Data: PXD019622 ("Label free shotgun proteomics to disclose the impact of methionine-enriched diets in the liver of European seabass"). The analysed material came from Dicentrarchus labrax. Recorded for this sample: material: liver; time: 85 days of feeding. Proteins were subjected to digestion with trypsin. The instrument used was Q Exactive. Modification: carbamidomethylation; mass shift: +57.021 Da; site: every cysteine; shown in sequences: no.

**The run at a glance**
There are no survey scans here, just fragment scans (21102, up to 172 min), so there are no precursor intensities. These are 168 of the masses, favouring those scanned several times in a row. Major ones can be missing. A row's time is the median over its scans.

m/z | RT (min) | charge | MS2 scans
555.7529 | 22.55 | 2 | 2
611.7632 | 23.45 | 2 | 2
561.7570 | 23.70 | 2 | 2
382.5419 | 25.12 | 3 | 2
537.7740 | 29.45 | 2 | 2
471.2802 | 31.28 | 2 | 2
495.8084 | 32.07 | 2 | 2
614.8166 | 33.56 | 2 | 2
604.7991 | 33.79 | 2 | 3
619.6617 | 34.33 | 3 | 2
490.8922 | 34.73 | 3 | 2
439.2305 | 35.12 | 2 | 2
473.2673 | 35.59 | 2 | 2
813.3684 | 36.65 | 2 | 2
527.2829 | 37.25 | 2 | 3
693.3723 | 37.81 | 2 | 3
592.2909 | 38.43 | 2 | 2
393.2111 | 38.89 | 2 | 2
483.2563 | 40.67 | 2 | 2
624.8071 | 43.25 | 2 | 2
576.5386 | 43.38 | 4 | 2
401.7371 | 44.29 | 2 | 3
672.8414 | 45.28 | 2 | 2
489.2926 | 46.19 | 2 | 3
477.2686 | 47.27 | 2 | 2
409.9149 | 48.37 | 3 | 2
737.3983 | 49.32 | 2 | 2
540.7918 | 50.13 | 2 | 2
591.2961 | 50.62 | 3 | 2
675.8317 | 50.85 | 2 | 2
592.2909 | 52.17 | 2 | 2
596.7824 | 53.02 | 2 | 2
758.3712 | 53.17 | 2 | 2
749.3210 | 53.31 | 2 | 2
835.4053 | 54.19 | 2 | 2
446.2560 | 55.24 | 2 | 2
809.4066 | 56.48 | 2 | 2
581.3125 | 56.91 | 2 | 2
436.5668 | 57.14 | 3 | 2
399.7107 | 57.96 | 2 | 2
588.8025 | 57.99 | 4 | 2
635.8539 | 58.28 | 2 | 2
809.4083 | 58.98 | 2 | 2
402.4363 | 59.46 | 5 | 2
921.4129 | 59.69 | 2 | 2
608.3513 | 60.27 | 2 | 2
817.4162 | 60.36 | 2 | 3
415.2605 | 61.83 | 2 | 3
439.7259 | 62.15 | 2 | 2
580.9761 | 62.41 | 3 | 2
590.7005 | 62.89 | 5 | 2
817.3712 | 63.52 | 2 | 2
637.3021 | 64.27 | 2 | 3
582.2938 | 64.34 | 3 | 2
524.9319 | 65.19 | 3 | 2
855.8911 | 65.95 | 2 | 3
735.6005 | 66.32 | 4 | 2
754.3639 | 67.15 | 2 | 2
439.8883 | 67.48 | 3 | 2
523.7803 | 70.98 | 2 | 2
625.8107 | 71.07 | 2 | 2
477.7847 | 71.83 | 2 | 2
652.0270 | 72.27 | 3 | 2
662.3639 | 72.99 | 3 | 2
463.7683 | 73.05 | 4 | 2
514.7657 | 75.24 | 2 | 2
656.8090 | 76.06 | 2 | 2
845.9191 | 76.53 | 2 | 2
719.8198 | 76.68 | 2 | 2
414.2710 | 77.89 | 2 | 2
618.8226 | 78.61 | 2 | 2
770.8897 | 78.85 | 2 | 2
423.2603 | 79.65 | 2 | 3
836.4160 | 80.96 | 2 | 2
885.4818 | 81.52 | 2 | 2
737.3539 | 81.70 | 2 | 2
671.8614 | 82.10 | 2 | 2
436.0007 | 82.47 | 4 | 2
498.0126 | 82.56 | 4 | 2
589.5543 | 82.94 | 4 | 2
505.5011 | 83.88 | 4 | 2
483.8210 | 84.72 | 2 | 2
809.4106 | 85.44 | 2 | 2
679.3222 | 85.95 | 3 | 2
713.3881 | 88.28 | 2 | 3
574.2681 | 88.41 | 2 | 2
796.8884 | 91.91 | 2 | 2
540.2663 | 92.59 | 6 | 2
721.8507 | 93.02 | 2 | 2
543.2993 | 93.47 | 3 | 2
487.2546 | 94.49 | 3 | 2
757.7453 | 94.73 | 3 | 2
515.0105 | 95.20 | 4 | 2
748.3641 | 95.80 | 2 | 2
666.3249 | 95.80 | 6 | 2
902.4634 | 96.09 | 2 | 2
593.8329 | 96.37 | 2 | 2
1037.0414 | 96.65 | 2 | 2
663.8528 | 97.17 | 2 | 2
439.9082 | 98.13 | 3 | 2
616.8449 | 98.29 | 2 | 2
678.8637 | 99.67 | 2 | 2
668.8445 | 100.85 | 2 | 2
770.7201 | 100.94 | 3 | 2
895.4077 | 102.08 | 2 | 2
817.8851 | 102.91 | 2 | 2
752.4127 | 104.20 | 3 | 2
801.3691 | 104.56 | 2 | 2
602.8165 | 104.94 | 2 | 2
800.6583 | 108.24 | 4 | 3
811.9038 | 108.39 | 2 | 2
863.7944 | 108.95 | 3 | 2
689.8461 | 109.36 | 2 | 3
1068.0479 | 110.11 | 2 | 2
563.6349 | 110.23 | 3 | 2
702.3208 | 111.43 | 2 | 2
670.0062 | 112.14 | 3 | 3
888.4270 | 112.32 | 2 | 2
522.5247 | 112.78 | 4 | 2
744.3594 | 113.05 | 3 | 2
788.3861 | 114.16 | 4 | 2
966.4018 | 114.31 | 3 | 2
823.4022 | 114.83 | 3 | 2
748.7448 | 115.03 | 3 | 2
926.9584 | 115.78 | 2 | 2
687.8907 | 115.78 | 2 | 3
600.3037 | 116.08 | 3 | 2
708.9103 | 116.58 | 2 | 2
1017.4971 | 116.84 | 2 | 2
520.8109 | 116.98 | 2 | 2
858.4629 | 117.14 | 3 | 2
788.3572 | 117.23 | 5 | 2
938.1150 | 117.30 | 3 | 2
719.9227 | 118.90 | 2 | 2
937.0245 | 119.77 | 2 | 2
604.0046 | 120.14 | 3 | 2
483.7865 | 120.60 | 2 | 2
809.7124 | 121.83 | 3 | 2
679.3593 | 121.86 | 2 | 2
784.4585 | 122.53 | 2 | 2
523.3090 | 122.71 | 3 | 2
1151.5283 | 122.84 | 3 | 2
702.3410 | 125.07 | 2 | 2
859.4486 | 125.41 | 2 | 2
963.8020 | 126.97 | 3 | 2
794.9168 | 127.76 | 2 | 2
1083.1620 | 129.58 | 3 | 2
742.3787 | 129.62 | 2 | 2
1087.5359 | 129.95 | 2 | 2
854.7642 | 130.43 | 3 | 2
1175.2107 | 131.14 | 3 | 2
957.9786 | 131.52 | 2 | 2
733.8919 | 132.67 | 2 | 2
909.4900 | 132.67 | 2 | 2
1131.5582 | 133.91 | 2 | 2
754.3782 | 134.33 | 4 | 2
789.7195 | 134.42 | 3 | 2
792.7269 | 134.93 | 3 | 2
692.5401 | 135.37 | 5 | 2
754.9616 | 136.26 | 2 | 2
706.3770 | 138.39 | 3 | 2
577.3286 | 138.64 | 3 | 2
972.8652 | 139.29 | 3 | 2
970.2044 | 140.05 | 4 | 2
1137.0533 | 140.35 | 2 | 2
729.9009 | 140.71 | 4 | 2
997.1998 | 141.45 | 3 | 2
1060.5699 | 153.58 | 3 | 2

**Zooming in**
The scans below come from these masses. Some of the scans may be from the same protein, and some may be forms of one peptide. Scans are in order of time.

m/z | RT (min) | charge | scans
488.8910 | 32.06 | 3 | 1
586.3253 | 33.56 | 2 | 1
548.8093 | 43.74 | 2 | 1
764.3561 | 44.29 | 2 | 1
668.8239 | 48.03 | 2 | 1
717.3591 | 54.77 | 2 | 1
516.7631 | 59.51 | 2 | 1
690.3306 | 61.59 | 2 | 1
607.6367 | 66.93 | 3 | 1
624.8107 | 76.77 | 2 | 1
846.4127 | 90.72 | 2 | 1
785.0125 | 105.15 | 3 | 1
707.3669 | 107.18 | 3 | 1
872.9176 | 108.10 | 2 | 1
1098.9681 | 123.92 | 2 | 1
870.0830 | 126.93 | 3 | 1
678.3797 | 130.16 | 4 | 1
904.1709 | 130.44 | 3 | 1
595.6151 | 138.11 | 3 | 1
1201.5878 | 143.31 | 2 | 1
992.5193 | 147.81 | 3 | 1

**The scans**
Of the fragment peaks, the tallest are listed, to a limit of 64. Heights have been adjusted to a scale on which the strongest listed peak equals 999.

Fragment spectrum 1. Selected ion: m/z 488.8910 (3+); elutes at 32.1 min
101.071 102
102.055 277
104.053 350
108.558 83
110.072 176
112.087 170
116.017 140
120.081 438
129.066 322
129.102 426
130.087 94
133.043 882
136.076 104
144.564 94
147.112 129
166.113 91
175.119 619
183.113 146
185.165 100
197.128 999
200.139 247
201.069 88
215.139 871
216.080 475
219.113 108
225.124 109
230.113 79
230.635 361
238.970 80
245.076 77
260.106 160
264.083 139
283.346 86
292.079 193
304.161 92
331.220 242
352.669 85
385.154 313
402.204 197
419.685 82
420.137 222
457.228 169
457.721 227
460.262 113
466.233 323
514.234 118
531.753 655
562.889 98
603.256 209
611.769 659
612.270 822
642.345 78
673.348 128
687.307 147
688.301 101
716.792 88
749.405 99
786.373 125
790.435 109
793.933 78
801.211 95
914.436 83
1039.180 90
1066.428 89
Ranked matches:
1) EICMQVEDERR: 99%
From: Myosin-10 (LOC127356306, A0A8C4I0B1)
Fragment annotation:
immonium C(cam) 133.043
a2 215.139
y9²⁺+i 612.270
y9²⁺ 611.769
y8²⁺ 531.753
y1 175.119
y3²⁺ 230.635
immonium M 104.053
y7²⁺ 466.233
b3-H2O 385.154
a1 102.055
y2 331.220
y7-NH3²⁺ 457.721
int CMQ 420.137
y9-NH3²⁺ 603.256
y6²⁺ 402.204
int CM 292.079
immonium R-NH3 112.087
y7-H2O²⁺ 457.228
int MQ 260.106
y5-NH3 687.307
int CM-CO 264.083
y6-NH3 786.373
y3 460.262
b2-H2O 225.124
immonium Q 101.071
y2²⁺ 166.113
y5²⁺ 352.669
y7-NH3 914.436
int ED 245.076

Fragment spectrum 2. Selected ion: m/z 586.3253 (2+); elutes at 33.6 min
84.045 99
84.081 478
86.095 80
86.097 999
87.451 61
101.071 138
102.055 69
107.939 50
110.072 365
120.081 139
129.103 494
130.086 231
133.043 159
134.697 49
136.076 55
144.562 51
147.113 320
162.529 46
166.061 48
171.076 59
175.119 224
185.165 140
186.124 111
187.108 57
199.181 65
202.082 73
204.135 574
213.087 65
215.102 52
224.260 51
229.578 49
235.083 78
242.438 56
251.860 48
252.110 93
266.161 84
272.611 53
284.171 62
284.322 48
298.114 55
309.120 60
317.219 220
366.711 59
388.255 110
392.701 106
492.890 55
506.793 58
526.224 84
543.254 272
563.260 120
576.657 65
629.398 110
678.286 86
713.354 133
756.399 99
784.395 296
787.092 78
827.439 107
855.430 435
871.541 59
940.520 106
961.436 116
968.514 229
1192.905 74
Ranked matches:
1) RAEAN[+0.9840]GLAALGK: 95%
From: Fructose-bisphosphate aldolase (A0A8C4F577)
Fragment annotation:
immonium L/I 86.097
y2 204.135
y1-H2O 129.103
immonium K-NH3 84.081
b9 855.430
y1 147.113
b8 784.395
b5 543.254
y1-NH3 130.086
b10 968.514
y3 317.219
b7 713.354
y2-H2O 186.124
y7 629.398
y4 388.255
a9 827.439
a10 940.520
b8²⁺ 392.701
immonium E-H2O 84.045
a8 756.399
b5-NH3 526.224
immonium E 102.055
y2-NH3 187.108

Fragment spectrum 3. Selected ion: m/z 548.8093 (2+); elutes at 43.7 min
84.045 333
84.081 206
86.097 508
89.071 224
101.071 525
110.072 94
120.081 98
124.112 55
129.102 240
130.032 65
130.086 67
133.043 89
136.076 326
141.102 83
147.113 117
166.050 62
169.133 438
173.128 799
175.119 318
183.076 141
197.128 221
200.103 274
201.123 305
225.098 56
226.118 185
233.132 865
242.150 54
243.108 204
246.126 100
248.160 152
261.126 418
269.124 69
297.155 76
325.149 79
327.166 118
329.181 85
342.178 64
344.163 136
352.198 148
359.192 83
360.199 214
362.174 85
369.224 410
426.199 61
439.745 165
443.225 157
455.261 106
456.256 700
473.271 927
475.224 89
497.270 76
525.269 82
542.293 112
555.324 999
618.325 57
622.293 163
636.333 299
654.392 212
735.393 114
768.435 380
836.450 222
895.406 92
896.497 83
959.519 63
Ranked matches:
1) SLQNVVSPPR: 99%
From: Macrophage-capping protein (A0A8C4ELK4)
Fragment annotation:
y5 555.324
a2 173.128
y4 456.256
immonium Q 101.071
immonium L/I 86.097
y3 369.224
y7 768.435
immonium Q-NH3 84.045
y1 175.119
b2 201.123
y6 654.392
y8-H2O²⁺ 439.745
b4 443.225
y3-NH3 352.198
b5 542.293
int LQNV 455.261
b3 329.181
y8 896.497
b5-NH3 525.269
int QNV 342.178
b4-NH3 426.199
Probable co-eluting peptide: M[+15.9949]LTVYPQTK, 2+, precursor 548.79. Ions: y1 147.113, y2 248.160, b2 261.126, b3 362.174, y4 473.271, y5 636.333, y7 836.450

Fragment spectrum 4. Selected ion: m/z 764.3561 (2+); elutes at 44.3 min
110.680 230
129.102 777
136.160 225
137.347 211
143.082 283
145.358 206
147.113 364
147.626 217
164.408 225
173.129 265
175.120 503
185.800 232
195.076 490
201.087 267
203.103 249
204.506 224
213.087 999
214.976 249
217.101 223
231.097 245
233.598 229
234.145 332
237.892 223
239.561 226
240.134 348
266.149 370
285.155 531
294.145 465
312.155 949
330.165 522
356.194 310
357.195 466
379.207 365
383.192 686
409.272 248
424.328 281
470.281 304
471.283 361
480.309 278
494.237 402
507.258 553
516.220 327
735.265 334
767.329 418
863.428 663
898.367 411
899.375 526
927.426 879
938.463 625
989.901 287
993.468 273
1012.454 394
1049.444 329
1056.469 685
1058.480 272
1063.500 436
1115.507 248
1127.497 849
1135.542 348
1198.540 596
Ranked matches:
1) ETVAAESSVM[+15.9949]CLSK: 99%
From: Elongation factor 2 (LOC127349691, A0A8C4GKB0)
Fragment annotation:
b2-H2O 213.087
b3-H2O 312.155
y8 927.426
y10 1127.497
y1-H2O 129.102
b4-H2O 383.192
y9 1056.469
y8-CH4SO 863.428
y11 1198.540
y4 507.258
b3 330.165
y10-CH4SO 1063.500
y1 147.113
y2 234.145
a2 203.103
b2 231.097

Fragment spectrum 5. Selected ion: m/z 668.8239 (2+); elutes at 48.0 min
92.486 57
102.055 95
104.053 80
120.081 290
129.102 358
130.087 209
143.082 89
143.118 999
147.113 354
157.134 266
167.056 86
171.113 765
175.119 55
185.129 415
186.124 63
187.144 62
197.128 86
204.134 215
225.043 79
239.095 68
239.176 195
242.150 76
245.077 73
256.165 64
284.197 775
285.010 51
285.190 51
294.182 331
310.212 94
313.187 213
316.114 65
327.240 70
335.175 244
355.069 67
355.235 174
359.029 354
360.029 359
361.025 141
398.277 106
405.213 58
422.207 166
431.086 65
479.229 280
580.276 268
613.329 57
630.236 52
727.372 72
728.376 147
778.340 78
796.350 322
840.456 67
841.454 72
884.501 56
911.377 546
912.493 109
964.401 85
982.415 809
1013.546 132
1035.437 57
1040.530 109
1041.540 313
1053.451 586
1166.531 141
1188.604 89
Ranked matches:
1) GILAADESTGSMGK: 99%
From: Fructose-bisphosphate aldolase (A0A8C4F577)
Fragment annotation:
a2 143.118
y10 982.415
b3 284.197
b2 171.113
y11 1053.451
y9 911.377
int LA 185.129
y1-H2O 129.102
y1 147.113
y8 796.350
y5 479.229
y6 580.276
int LA-CO 157.134
y3 335.175
y2 204.134
y1-NH3 130.087
b4 355.235
y4 422.207
y12 1166.531
immonium E 102.055
int AA 143.082
y10-H2O 964.401
immonium M 104.053
y8-H2O 778.340
int DE 245.077
a4 327.240
int ADE 316.114
int LAA 256.165
y2-H2O 186.124
y11-H2O 1035.437
Probable co-eluting peptide: VREVENLAEFK, 2+, precursor 667.36. Ions: y2 294.182, b5 613.329, b6 727.372, b7 840.456, b9 1040.530

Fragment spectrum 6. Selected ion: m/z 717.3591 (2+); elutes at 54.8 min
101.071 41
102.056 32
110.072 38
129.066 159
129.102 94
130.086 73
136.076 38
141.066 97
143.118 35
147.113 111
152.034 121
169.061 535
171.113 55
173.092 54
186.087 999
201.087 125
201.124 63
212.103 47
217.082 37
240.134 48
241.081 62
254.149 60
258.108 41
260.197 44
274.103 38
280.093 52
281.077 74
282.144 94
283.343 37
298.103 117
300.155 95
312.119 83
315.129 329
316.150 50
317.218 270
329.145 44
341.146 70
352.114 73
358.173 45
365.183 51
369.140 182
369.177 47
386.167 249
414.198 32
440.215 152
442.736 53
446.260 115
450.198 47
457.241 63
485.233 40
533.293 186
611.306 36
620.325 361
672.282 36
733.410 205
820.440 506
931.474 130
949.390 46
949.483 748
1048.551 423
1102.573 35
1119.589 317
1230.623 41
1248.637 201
Ranked matches:
1) GQEAVESLSSEGLK: 99%
From: carbonyl reductase (NADPH) (cbr1, A0A1L2DSA5)
Fragment annotation:
b2 186.087
y9 949.483
b2-NH3 169.061
y8 820.440
y10 1048.551
y6 620.325
b3 315.129
y11 1119.589
y3 317.218
b4 386.167
y7 733.410
y12 1248.637
y5 533.293
b4-NH3 369.140
y9-H2O 931.474
int EA 201.087
b3-NH3 298.103
y4 446.260
y1 147.113
int EAV 300.155
y1-H2O 129.102
int EAV-H2O 282.144
y1-NH3 130.086
a5 457.241
int SL 201.124
int AV 171.113
int EA-CO 173.092
int VES 316.150
a4 358.173
int QEA 329.145
y2 260.197
immonium Q 101.071
y12-H2O 1230.623
int QE 258.108
b5 485.233
int SEG 274.103
int ES 217.082
int AV-CO 143.118
immonium E 102.056

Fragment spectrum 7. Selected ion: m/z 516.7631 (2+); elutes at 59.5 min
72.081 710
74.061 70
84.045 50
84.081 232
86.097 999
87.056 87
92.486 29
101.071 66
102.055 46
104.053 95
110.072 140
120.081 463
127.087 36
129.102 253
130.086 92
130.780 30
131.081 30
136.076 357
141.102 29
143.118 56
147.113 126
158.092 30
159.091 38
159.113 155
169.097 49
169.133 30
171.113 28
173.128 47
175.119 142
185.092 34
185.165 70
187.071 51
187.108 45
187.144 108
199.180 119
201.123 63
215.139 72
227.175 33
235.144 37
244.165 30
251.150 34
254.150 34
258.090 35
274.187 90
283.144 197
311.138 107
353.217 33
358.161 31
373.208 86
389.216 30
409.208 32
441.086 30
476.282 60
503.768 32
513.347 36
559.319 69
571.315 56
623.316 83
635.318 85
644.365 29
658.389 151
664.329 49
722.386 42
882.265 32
Ranked matches:
1) FYVM[+15.9949]TSLR: 95%
From: Uncharacterized protein (slc25a1b, A0A8P4GNK8)
Fragment annotation:
immonium L/I 86.097
immonium V 72.081
immonium F 120.081
immonium Y 136.076
a2 283.144
y6-CH4SO 658.389
y1 175.119
b2 311.138
immonium M 104.053
y5 623.316
immonium T 74.061
y5-CH4SO 559.319
int SL 201.123
y4 476.282
int SL-CO 173.128
y6 722.386
y1-NH3 158.092

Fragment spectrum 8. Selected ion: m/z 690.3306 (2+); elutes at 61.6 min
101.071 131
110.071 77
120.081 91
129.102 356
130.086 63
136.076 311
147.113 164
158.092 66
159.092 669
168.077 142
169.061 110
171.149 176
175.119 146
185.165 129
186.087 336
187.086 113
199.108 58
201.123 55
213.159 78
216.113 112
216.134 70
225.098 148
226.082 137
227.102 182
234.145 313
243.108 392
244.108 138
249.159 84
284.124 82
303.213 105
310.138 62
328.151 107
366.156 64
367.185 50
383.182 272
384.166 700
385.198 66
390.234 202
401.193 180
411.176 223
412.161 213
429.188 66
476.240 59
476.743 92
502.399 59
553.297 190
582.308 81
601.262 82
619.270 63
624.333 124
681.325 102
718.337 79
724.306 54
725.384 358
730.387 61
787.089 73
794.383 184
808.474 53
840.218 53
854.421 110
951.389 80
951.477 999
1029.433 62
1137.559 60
Ranked matches:
1) QGGWPETAYGVSK: 99%
From: carbonyl reductase (NADPH) (cbr1, A0A1L2DSA5)
Fragment annotation:
y9 951.477
immonium W 159.092
b3 243.108
y7 725.384
y1-H2O 129.102
b2 186.087
y2 234.145
immonium Y 136.076
b4-H2O 411.176
b4-NH3 412.161
y4 390.234
y5 553.297
int PE 227.102
a4 401.193
y1 147.113
b3-H2O 225.098
b2-H2O 168.077
int GW 244.108
b3-NH3 226.082
a1 101.071
y6 624.333
int GW-CO 216.113
b2-NH3 169.061
y8 854.421
int PET 328.151
p-H2O²⁺ 681.325
y2-H2O 216.134
b4 429.188
a2 158.092
int PETAYG 619.270
y1-NH3 130.086
b10-H2O 1029.433
int PET-H2O 310.138
y10 1137.559
y9²⁺ 476.240
int PE-CO 199.108

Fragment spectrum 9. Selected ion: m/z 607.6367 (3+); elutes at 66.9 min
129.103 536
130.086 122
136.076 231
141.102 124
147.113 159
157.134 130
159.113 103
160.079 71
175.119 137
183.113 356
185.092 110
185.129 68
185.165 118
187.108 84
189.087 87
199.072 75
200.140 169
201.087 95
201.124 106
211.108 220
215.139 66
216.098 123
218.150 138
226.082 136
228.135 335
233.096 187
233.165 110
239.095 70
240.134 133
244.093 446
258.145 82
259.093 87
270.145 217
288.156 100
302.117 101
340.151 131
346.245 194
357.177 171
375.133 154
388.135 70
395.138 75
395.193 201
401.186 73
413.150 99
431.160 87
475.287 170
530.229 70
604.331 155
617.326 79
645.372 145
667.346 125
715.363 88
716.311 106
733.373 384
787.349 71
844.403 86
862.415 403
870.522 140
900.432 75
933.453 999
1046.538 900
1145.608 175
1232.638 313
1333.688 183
Ranked matches:
1) INEMTSVLAEEEEKAK: 99%
From: Myosin-10 (LOC127356306, A0A8C4I0B1)
Fragment annotation:
y8 933.453
y9 1046.538
y1-H2O 129.103
int NE 244.093
y7 862.415
y6 733.373
b2 228.135
y11 1232.638
b2-NH3 211.108
int TSV-H2O 270.145
y3 346.245
int MT 233.096
y12 1333.688
y10 1145.608
b3 357.177
y4 475.287
a2 200.140
y1 147.113
y5 604.331
int NEM 375.133
y2 218.150
int NE-H2O 226.082
int EK-H2O 240.134
b3-NH3 340.151
int LA-CO 157.134
y12²⁺ 667.346
int NE-CO 216.098
y1-NH3 130.086
y2-NH3 201.124
int SV-CO 159.113
int TSV 288.156
int AE 201.087
y6-H2O 715.363
int TS 189.087
int EE 259.093
y7-H2O 844.403
int SV 187.108
int EK 258.145
int EEE 388.135
int LA 185.129

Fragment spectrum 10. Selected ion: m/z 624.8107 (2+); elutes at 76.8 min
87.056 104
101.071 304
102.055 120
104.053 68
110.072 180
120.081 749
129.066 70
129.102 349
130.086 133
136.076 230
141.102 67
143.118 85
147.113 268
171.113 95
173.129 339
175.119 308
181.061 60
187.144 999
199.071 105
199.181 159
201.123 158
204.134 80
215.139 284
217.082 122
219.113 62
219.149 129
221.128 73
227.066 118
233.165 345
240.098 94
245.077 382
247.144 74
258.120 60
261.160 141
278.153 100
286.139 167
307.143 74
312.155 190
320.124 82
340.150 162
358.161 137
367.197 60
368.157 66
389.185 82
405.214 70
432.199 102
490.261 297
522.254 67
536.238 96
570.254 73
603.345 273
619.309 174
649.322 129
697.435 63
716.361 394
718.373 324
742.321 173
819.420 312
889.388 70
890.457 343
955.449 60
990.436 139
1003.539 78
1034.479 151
Ranked matches:
1) TLEQQLEEMK: 90%
From: Myosin-10 (LOC127356306, A0A8C4I0B1)
Fragment annotation:
a2 187.144
y1-H2O 129.102
immonium Q 101.071
b2 215.139
y1 147.113
y8 1034.479
y1-NH3 130.086
y5 649.322
immonium E 102.055
y2 278.153
y4 536.238
y3-H2O 389.185
immonium M 104.053
Probable co-eluting peptide: EDIATDISLDR, 2+, precursor 624.31. Ions: y1 175.119, b2 245.077, b3 358.161, y4 490.261, y5 603.345, y6 718.373, y7 819.420, y8 890.457, y9 1003.539

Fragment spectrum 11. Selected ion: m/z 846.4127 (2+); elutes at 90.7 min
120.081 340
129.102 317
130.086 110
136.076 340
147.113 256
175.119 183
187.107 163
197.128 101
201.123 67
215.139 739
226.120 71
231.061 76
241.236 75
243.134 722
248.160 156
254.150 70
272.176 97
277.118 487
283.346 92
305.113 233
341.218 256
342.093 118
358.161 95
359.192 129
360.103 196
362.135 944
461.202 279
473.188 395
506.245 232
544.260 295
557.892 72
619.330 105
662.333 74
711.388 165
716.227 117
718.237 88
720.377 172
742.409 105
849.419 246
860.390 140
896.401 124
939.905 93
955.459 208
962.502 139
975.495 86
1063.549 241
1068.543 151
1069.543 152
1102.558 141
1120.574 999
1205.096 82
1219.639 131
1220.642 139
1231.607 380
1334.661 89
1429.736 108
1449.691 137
Ranked matches:
1) LEDDVGTIETLEETK: 99%
From: Myosin-10 (LOC127356306, A0A8C4I0B1)
Fragment annotation:
y10 1120.574
a2 215.139
b2 243.134
b4 473.188
y1-H2O 129.102
y1 147.113
y7 849.419
y9 1063.549
y4 506.245
int EDD 360.103
y6 720.377
y2 248.160
y10-H2O 1102.558
y8 962.502
y11+i 1220.642
y13 1449.691
y11 1219.639
y3-H2O 359.192
int EDD-H2O 342.093
y1-NH3 130.086
y5 619.330
b3 358.161
y12 1334.661
int DD 231.061

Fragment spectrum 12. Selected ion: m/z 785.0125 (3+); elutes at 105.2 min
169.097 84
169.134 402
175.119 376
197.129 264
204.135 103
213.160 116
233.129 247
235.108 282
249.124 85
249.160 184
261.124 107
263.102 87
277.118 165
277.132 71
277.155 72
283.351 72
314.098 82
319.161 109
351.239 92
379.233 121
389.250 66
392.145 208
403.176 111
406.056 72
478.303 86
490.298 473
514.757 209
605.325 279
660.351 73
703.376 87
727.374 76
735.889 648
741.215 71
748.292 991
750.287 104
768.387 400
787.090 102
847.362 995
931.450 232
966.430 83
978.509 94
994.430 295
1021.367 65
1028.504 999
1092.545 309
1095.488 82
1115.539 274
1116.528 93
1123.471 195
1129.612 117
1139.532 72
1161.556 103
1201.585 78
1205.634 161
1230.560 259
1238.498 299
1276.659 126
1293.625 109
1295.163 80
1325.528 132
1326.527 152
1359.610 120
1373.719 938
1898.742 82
Ranked matches:
1) RMDTEDVFEDSPYYDTLTR: 99%
From: Prominin 1 b (A0A8C4I9I1)
Fragment annotation:
y8 1028.504
b7 847.362
b6 748.292
y4 490.298
y6 768.387
y1 175.119
b10 1238.498
b8 994.430
y5 605.325
y9 1115.539
y10 1230.560
int PY-CO 233.129
y7 931.450
y8²⁺ 514.757
int FED 392.145
b9 1123.471
int FE 277.118
b11+i 1326.527
b11 1325.528
y11 1359.610
b3 403.176
int PY 261.124
int FE-CO 249.124
a8 966.430
y3 389.250
Probable co-eluting peptide: VPPAINQFTQALDR, 2+, precursor 785.42. Ions: b2 197.129, b5 478.303, y6 703.376, y9 1092.545, y10 1205.634, y11 1276.659, y12 1373.719

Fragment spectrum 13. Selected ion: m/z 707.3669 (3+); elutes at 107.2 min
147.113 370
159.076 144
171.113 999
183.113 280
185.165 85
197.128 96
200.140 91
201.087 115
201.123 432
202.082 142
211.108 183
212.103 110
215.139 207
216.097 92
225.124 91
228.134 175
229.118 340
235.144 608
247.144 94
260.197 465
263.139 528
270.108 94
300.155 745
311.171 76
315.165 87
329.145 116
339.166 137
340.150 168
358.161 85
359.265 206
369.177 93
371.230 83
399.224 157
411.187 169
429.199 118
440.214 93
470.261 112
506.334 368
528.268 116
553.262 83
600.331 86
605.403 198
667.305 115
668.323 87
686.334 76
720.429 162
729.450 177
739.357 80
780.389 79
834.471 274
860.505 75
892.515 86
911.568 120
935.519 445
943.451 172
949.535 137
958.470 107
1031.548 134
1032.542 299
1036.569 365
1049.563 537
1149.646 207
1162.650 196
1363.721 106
Ranked matches:
1) AVEVEASASNLNTNDVFVLK: 99%
From: Macrophage-capping protein (A0A8C4ELK4)
Fragment annotation:
b2 171.113
b3 300.155
y9 1049.563
y2 260.197
y8 935.519
int VE-CO 201.123
y1 147.113
y4 506.334
int VE 229.118
y9-NH3 1032.542
y7 834.471
y3 359.265
y5 605.403
y10 1162.650
int VE-H2O 211.108
int NL 228.134
int EVE-H2O 340.150
y6 720.429
b4 399.224
int AS 159.076
int SN 202.082
y9-H2O 1031.548
int EVEA 429.199
b5 528.268
int NDV 329.145
int EA 201.087
y12 1363.721
int VF 247.144
int NT 216.097
int NL-CO 200.140
int SNL 315.165
b7-H2O 668.323
int EVE 358.161
a4 371.230
b8-H2O 739.357
b7 686.334

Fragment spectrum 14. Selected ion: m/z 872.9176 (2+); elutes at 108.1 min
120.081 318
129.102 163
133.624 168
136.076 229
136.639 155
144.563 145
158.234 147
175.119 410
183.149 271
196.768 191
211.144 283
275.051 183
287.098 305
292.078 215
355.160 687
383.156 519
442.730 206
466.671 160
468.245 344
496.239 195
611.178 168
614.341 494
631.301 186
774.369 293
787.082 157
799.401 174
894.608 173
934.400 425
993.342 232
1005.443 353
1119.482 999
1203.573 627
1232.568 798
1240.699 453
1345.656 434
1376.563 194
Ranked matches:
1) NDGILLNACCPGWVR: 99%
From: carbonyl reductase (NADPH) (cbr1, A0A1L2DSA5)
Fragment annotation:
y9 1119.482
y10 1232.568
b4-NH3 383.156
y5 614.341
y11 1345.656
y7 934.400
y1 175.119
y8 1005.443
b3 287.098
y6 774.369
b5-NH3 496.239

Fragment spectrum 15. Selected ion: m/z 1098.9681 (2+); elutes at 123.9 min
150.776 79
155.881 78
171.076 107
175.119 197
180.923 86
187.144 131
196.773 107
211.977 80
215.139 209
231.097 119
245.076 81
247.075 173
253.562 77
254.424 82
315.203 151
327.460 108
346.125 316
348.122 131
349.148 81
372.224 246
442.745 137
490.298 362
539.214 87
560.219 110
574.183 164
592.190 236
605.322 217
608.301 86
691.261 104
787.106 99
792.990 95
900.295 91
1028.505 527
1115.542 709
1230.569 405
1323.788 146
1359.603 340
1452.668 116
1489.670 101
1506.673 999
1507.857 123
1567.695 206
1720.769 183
Relative to scan 12, this peptide measures about 156.09 Da lighter. The peaks in common include scan 12's y1, y4, y5, y8, y9, y10 and y11. Shifted by that mass: scan 12's b3 to 247.075 (b2 here), b6 to 592.190 (b5 here), b7 to 691.261 (b6 here).
Ranked matches:
1) MDTEDVFEDSPYYDTLTR: 99%
From: Prominin 1 b (A0A8C4I9I1)
Fragment annotation:
y12 1506.673
y9 1115.542
y8 1028.505
y10 1230.569
y4 490.298
y11 1359.603
int DTE 346.125
y3-NH3 372.224
b5 592.190
y5 605.322
int TL 215.139
y1 175.119
y14 1720.769
b2 247.075
b5-H2O 574.183
int TL-CO 187.144
b3 348.122
int TE 231.097
b6 691.261
int PYYD 539.214
int ED 245.076

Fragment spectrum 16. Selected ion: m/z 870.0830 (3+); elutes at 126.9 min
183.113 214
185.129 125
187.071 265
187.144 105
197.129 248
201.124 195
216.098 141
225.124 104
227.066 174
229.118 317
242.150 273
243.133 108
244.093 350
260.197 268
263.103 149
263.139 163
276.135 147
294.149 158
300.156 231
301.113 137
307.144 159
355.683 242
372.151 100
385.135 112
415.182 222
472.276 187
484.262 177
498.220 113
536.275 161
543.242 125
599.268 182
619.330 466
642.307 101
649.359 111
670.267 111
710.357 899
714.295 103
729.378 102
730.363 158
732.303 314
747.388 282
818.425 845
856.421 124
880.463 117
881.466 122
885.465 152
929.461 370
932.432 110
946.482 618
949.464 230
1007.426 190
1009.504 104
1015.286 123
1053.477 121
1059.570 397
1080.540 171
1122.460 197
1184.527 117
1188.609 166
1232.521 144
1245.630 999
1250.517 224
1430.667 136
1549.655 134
Ranked matches:
1) LDGETTDFQDQIGELQAQTEELK: 99%
From: Myosin-10 (LOC127356306, A0A8C4I0B1)
Fragment annotation:
y11 1245.630
y7 818.425
y8 946.482
y5 619.330
y9 1059.570
y8-NH3 929.461
int QD 244.093
b2 229.118
b7 732.303
y6 747.388
int QI 242.150
y2 260.197
int GE 187.071
int IGE 300.156
b11 1250.517
b4 415.182
b10 1122.460
a2 201.124
b9 1007.426
b6-H2O 599.268
y10 1188.609
y6-NH3 730.363
int DF 263.103
int FQ 276.135
int QD-CO 216.098
b14 1549.655
y15-H2O²⁺ 856.421
b5-H2O 498.220
int EL 243.133
int EL-H2O 225.124
b7-H2O 714.295
y6-H2O 729.378
int QDQ 372.151

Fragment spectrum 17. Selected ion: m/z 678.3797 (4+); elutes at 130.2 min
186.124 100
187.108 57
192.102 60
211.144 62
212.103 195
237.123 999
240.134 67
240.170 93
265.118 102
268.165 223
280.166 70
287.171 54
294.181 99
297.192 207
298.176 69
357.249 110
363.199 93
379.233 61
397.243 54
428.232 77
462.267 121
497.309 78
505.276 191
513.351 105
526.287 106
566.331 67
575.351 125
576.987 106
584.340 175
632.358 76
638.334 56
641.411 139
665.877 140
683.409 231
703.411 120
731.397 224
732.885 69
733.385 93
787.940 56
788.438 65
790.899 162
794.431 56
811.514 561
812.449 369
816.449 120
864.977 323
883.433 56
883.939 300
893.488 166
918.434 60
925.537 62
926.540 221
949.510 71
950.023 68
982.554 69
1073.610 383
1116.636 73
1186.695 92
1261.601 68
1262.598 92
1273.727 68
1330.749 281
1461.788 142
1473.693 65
Ranked matches:
1) TGKPLSVELGPGIMGSIFDGIQRPLK: 99%
From: H(+)-transporting two-sector ATPase (ATP6V1A, E6ZIT2)
Fragment annotation:
y7 811.514
y9 1073.610
b8 812.449
y16²⁺ 864.977
y12 1330.749
b7 683.409
y13²⁺ 731.397
int LGP 268.165
y8 926.540
int GPG 212.103
b6 584.340
y17²⁺ 893.488
y13 1461.788
y12²⁺ 665.877
y5 641.411
y15²⁺ 816.449
y3 357.249
int PLSVE 526.287
y16³⁺ 576.987
y4 513.351
int GK 186.124
y10 1186.695
b5 497.309
int PLS-H2O 280.166
b10 982.554
int PLS 298.176
y18²⁺ 950.023
y11 1273.727
b6-H2O 566.331
y14²⁺+i 788.438
int PL 211.144
b9 925.537
int SV 187.108
y14²⁺ 787.940
int PLSV 397.243
b3 287.171

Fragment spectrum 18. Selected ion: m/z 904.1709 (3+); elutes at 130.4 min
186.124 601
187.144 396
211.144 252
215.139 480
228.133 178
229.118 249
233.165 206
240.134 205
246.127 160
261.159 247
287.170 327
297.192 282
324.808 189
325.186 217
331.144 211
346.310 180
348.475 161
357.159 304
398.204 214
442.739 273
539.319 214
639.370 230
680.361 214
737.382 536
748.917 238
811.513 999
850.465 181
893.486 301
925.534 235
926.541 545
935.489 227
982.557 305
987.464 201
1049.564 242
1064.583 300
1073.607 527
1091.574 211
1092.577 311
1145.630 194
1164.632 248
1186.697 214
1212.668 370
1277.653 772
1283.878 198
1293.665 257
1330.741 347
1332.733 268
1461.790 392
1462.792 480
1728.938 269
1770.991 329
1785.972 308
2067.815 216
Same neutral mass as scan 17, at another charge and at about the same time. Recurring here: scan 17's b10, y7, y8, y9, y10, y12, y13 and y17²⁺.
Ranked matches:
1) TGKPLSVELGPGIMGSIFDGIQRPLK: 90%
From: H(+)-transporting two-sector ATPase (ATP6V1A, E6ZIT2)
Fragment annotation:
y7 811.513
y8 926.541
y9 1073.607
y13+i 1462.792
y13 1461.790
y23²⁺ 1212.668
y12 1330.741
b3 287.170
y17 1785.972
b10 982.557
y17²⁺ 893.486
y16 1728.938
b9 925.534
int PLSVEL 639.370
int LGPG 325.186
y10 1186.697

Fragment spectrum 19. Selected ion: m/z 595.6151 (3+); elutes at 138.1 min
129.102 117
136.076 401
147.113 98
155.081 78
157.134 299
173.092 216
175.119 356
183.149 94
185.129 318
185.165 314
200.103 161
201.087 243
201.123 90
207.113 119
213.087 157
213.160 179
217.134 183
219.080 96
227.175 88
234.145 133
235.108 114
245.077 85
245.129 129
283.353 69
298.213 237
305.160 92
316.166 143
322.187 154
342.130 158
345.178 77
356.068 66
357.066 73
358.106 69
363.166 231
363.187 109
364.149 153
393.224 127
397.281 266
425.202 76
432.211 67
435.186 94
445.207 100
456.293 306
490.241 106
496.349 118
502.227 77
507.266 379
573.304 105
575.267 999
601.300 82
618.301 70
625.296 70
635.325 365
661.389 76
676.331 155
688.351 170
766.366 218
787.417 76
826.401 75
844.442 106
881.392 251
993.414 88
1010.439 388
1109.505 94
Ranked matches:
1) AEYAQLVEDMQNAFR: 99%
From: H(+)-transporting two-sector ATPase (ATP6V1A, E6ZIT2)
Fragment annotation:
immonium Y 136.076
y8 1010.439
y4 507.266
y5 635.325
y1 175.119
y7 881.392
b2 201.087
int YAQ 363.166
y6 766.366
a2 173.092
b6 676.331
y2 322.187
b3 364.149
y3 393.224
y4-NH3 490.241
b4 435.186
y9 1109.505
y2-NH3 305.160
y8-NH3 993.414
y5-NH3 618.301

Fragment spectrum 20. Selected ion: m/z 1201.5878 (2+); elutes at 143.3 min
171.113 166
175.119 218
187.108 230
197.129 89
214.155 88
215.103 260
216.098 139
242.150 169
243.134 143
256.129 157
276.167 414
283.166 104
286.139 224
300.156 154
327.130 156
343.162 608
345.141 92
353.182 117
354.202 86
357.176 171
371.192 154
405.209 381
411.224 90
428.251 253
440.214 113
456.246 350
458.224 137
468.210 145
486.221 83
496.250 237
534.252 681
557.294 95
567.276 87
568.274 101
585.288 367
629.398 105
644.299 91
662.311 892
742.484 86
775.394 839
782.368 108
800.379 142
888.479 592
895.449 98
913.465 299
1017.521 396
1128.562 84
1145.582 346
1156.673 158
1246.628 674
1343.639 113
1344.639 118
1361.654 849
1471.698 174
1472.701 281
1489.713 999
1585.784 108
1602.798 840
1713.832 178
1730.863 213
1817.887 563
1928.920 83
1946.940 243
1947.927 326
Ranked matches:
1) DVAGLESQLQDTQELLQEETR: 99%
From: Myosin-10 (LOC127356306, A0A8C4I0B1)
Fragment annotation:
y12 1489.713
y5 662.311
y11 1361.654
y13 1602.798
y6 775.394
y4 534.252
y10 1246.628
b4 343.162
y7 888.479
y15 1817.887
y2 276.167
y8 1017.521
y3 405.209
b6 585.288
b5 456.246
y9 1145.582
y16+i 1947.927
b9 913.465
y12-H2O+i 1472.701
b2 215.103
a5 428.251
y16 1946.940
a2 187.108
b3 286.139
y1 175.119
y14 1730.863
y14-NH3 1713.832
y12-H2O 1471.698
int LQD 357.176
int QL 242.150
int VA 171.113
int ESQ-H2O 327.130
int GLE 300.156
int QEL 371.192
int LE 243.134
b8 800.379
int SQ 216.098
int LESQ 458.224
y11-NH3 1344.639
int QEL-H2O 353.182
y11-H2O 1343.639
b8-H2O 782.368
y13-NH3 1585.784
b9-H2O 895.449
a6 557.294
int ESQ 345.141
y5-H2O 644.299
int QL-CO 214.155
b6-H2O 567.276
y9-NH3 1128.562
y16-H2O 1928.920

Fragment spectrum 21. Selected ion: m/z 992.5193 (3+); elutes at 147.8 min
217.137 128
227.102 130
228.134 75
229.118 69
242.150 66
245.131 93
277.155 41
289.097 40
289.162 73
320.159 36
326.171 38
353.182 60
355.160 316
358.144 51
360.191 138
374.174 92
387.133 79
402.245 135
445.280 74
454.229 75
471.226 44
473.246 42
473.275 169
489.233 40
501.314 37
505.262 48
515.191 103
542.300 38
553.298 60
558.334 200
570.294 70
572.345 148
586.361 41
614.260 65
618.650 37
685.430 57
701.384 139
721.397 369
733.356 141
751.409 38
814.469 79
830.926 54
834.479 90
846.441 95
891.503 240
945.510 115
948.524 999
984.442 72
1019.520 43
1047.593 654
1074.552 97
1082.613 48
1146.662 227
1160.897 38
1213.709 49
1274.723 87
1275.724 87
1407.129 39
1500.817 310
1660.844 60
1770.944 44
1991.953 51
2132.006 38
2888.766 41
Ranked matches:
1) LMEPVYLVEIQCPEQVVGGIYGVLNR: 99%
From: a variant or close relative of Elongation factor 2 (LOC127349691, A0A8C4GKB0)
Fragment annotation:
y9 948.524
y10 1047.593
y6 721.397
int PEQ 355.160
y14 1500.817
y8 891.503
y11 1146.662
y5 558.334
int PVYL 473.275
int PVYLV 572.345
b6 733.356
int PVYLVE 701.384
int PVY 360.191
y3 402.245
int EP 227.102
a2 217.137
b8 945.510
int QCPE 515.191
b9 1074.552
b7 846.441
b2 245.131
b3 374.174
y7 834.479
y12+i 1275.724
y12 1274.723
int CPE 387.133
int QV 228.134
int PEQV 454.229
y2 289.162
b5 570.294
int VE 229.118
int IQ 242.150
int PEQVV 553.298
y15 1660.844
y15²⁺ 830.926
int MEP 358.144
int YLVE 505.262
b4 471.226
int YL 277.155
int QC 289.097
int EPVY 489.233
a5 542.300
int EPV 326.171
y4 501.314
int YGV 320.159

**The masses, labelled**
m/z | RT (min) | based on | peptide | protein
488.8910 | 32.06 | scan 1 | EICMQVEDERR | Myosin-10 (A0A8C4I0B1)
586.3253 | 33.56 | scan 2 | RAEAN[+0.9840]GLAALGK | Fructose-bisphosphate aldolase (A0A8C4F577)
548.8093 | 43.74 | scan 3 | SLQNVVSPPR | Macrophage-capping protein (A0A8C4ELK4)
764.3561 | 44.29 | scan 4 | ETVAAESSVM[+15.9949]CLSK | Elongation factor 2 (A0A8C4GKB0)
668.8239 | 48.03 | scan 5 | GILAADESTGSMGK | Fructose-bisphosphate aldolase (A0A8C4F577)
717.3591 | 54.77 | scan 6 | GQEAVESLSSEGLK | cbr1
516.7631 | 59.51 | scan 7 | FYVM[+15.9949]TSLR | slc25a1b
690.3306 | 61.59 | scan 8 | QGGWPETAYGVSK | cbr1
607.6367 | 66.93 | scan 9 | INEMTSVLAEEEEKAK | Myosin-10 (A0A8C4I0B1)
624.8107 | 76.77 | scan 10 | TLEQQLEEMK | Myosin-10 (A0A8C4I0B1)
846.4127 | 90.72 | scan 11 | LEDDVGTIETLEETK | Myosin-10 (A0A8C4I0B1)
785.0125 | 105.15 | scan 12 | RMDTEDVFEDSPYYDTLTR | Prominin 1 b (A0A8C4I9I1)
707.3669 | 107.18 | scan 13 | AVEVEASASNLNTNDVFVLK | Macrophage-capping protein (A0A8C4ELK4)
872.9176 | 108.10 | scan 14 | NDGILLNACCPGWVR | cbr1
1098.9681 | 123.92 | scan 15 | MDTEDVFEDSPYYDTLTR | Prominin 1 b (A0A8C4I9I1)
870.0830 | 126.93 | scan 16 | LDGETTDFQDQIGELQAQTEELK | Myosin-10 (A0A8C4I0B1)
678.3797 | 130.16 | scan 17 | TGKPLSVELGPGIMGSIFDGIQRPLK | ATP6V1A
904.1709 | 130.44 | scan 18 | TGKPLSVELGPGIMGSIFDGIQRPLK | ATP6V1A
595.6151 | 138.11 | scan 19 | AEYAQLVEDMQNAFR | ATP6V1A
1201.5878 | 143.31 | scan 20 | DVAGLESQLQDTQELLQEETR | Myosin-10 (A0A8C4I0B1)
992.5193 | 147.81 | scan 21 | LMEPVYLVEIQCPEQVVGGIYGVLNR | a variant or close relative of Elongation factor 2 (A0A8C4GKB0)

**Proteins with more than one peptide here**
- Scans 1, 9, 10, 11, 16 and 20: 6 peptides of Myosin-10 (LOC127356306, A0A8C4I0B1). These scans cover residues 1039-1054, 1091-1113, 1340-1360, 1411-1425, 1567-1576 and 1884-1894 of its 2011 residues.
- Scans 2 and 5: 2 peptides of Fructose-bisphosphate aldolase (A0A8C4F577). These scans cover residues 64-77 and 366-377 of its 398 residues.
- Scans 3 and 13: 2 peptides of Macrophage-capping protein (A0A8C4ELK4). These scans cover residues 529-548 and 607-616 of its 727 residues.
- Scans 4 and 21: 2 peptides of Elongation factor 2 (LOC127349691, A0A8C4GKB0) or of its close relatives.
- Scans 6, 8 and 14: 3 peptides of carbonyl reductase (NADPH) (cbr1, A0A1L2DSA5). These scans cover residues 41-54, 184-196 and 216-230 of its 275 residues.
- Scans 12 and 15: 2 peptides of Prominin 1 b (A0A8C4I9I1). These scans cover residues 840-858 of its 870 residues.
- Scans 17, 18 and 19: 2 peptides of H(+)-transporting two-sector ATPase (ATP6V1A, E6ZIT2). These scans cover residues 82-107 and 599-613 of its 617 residues.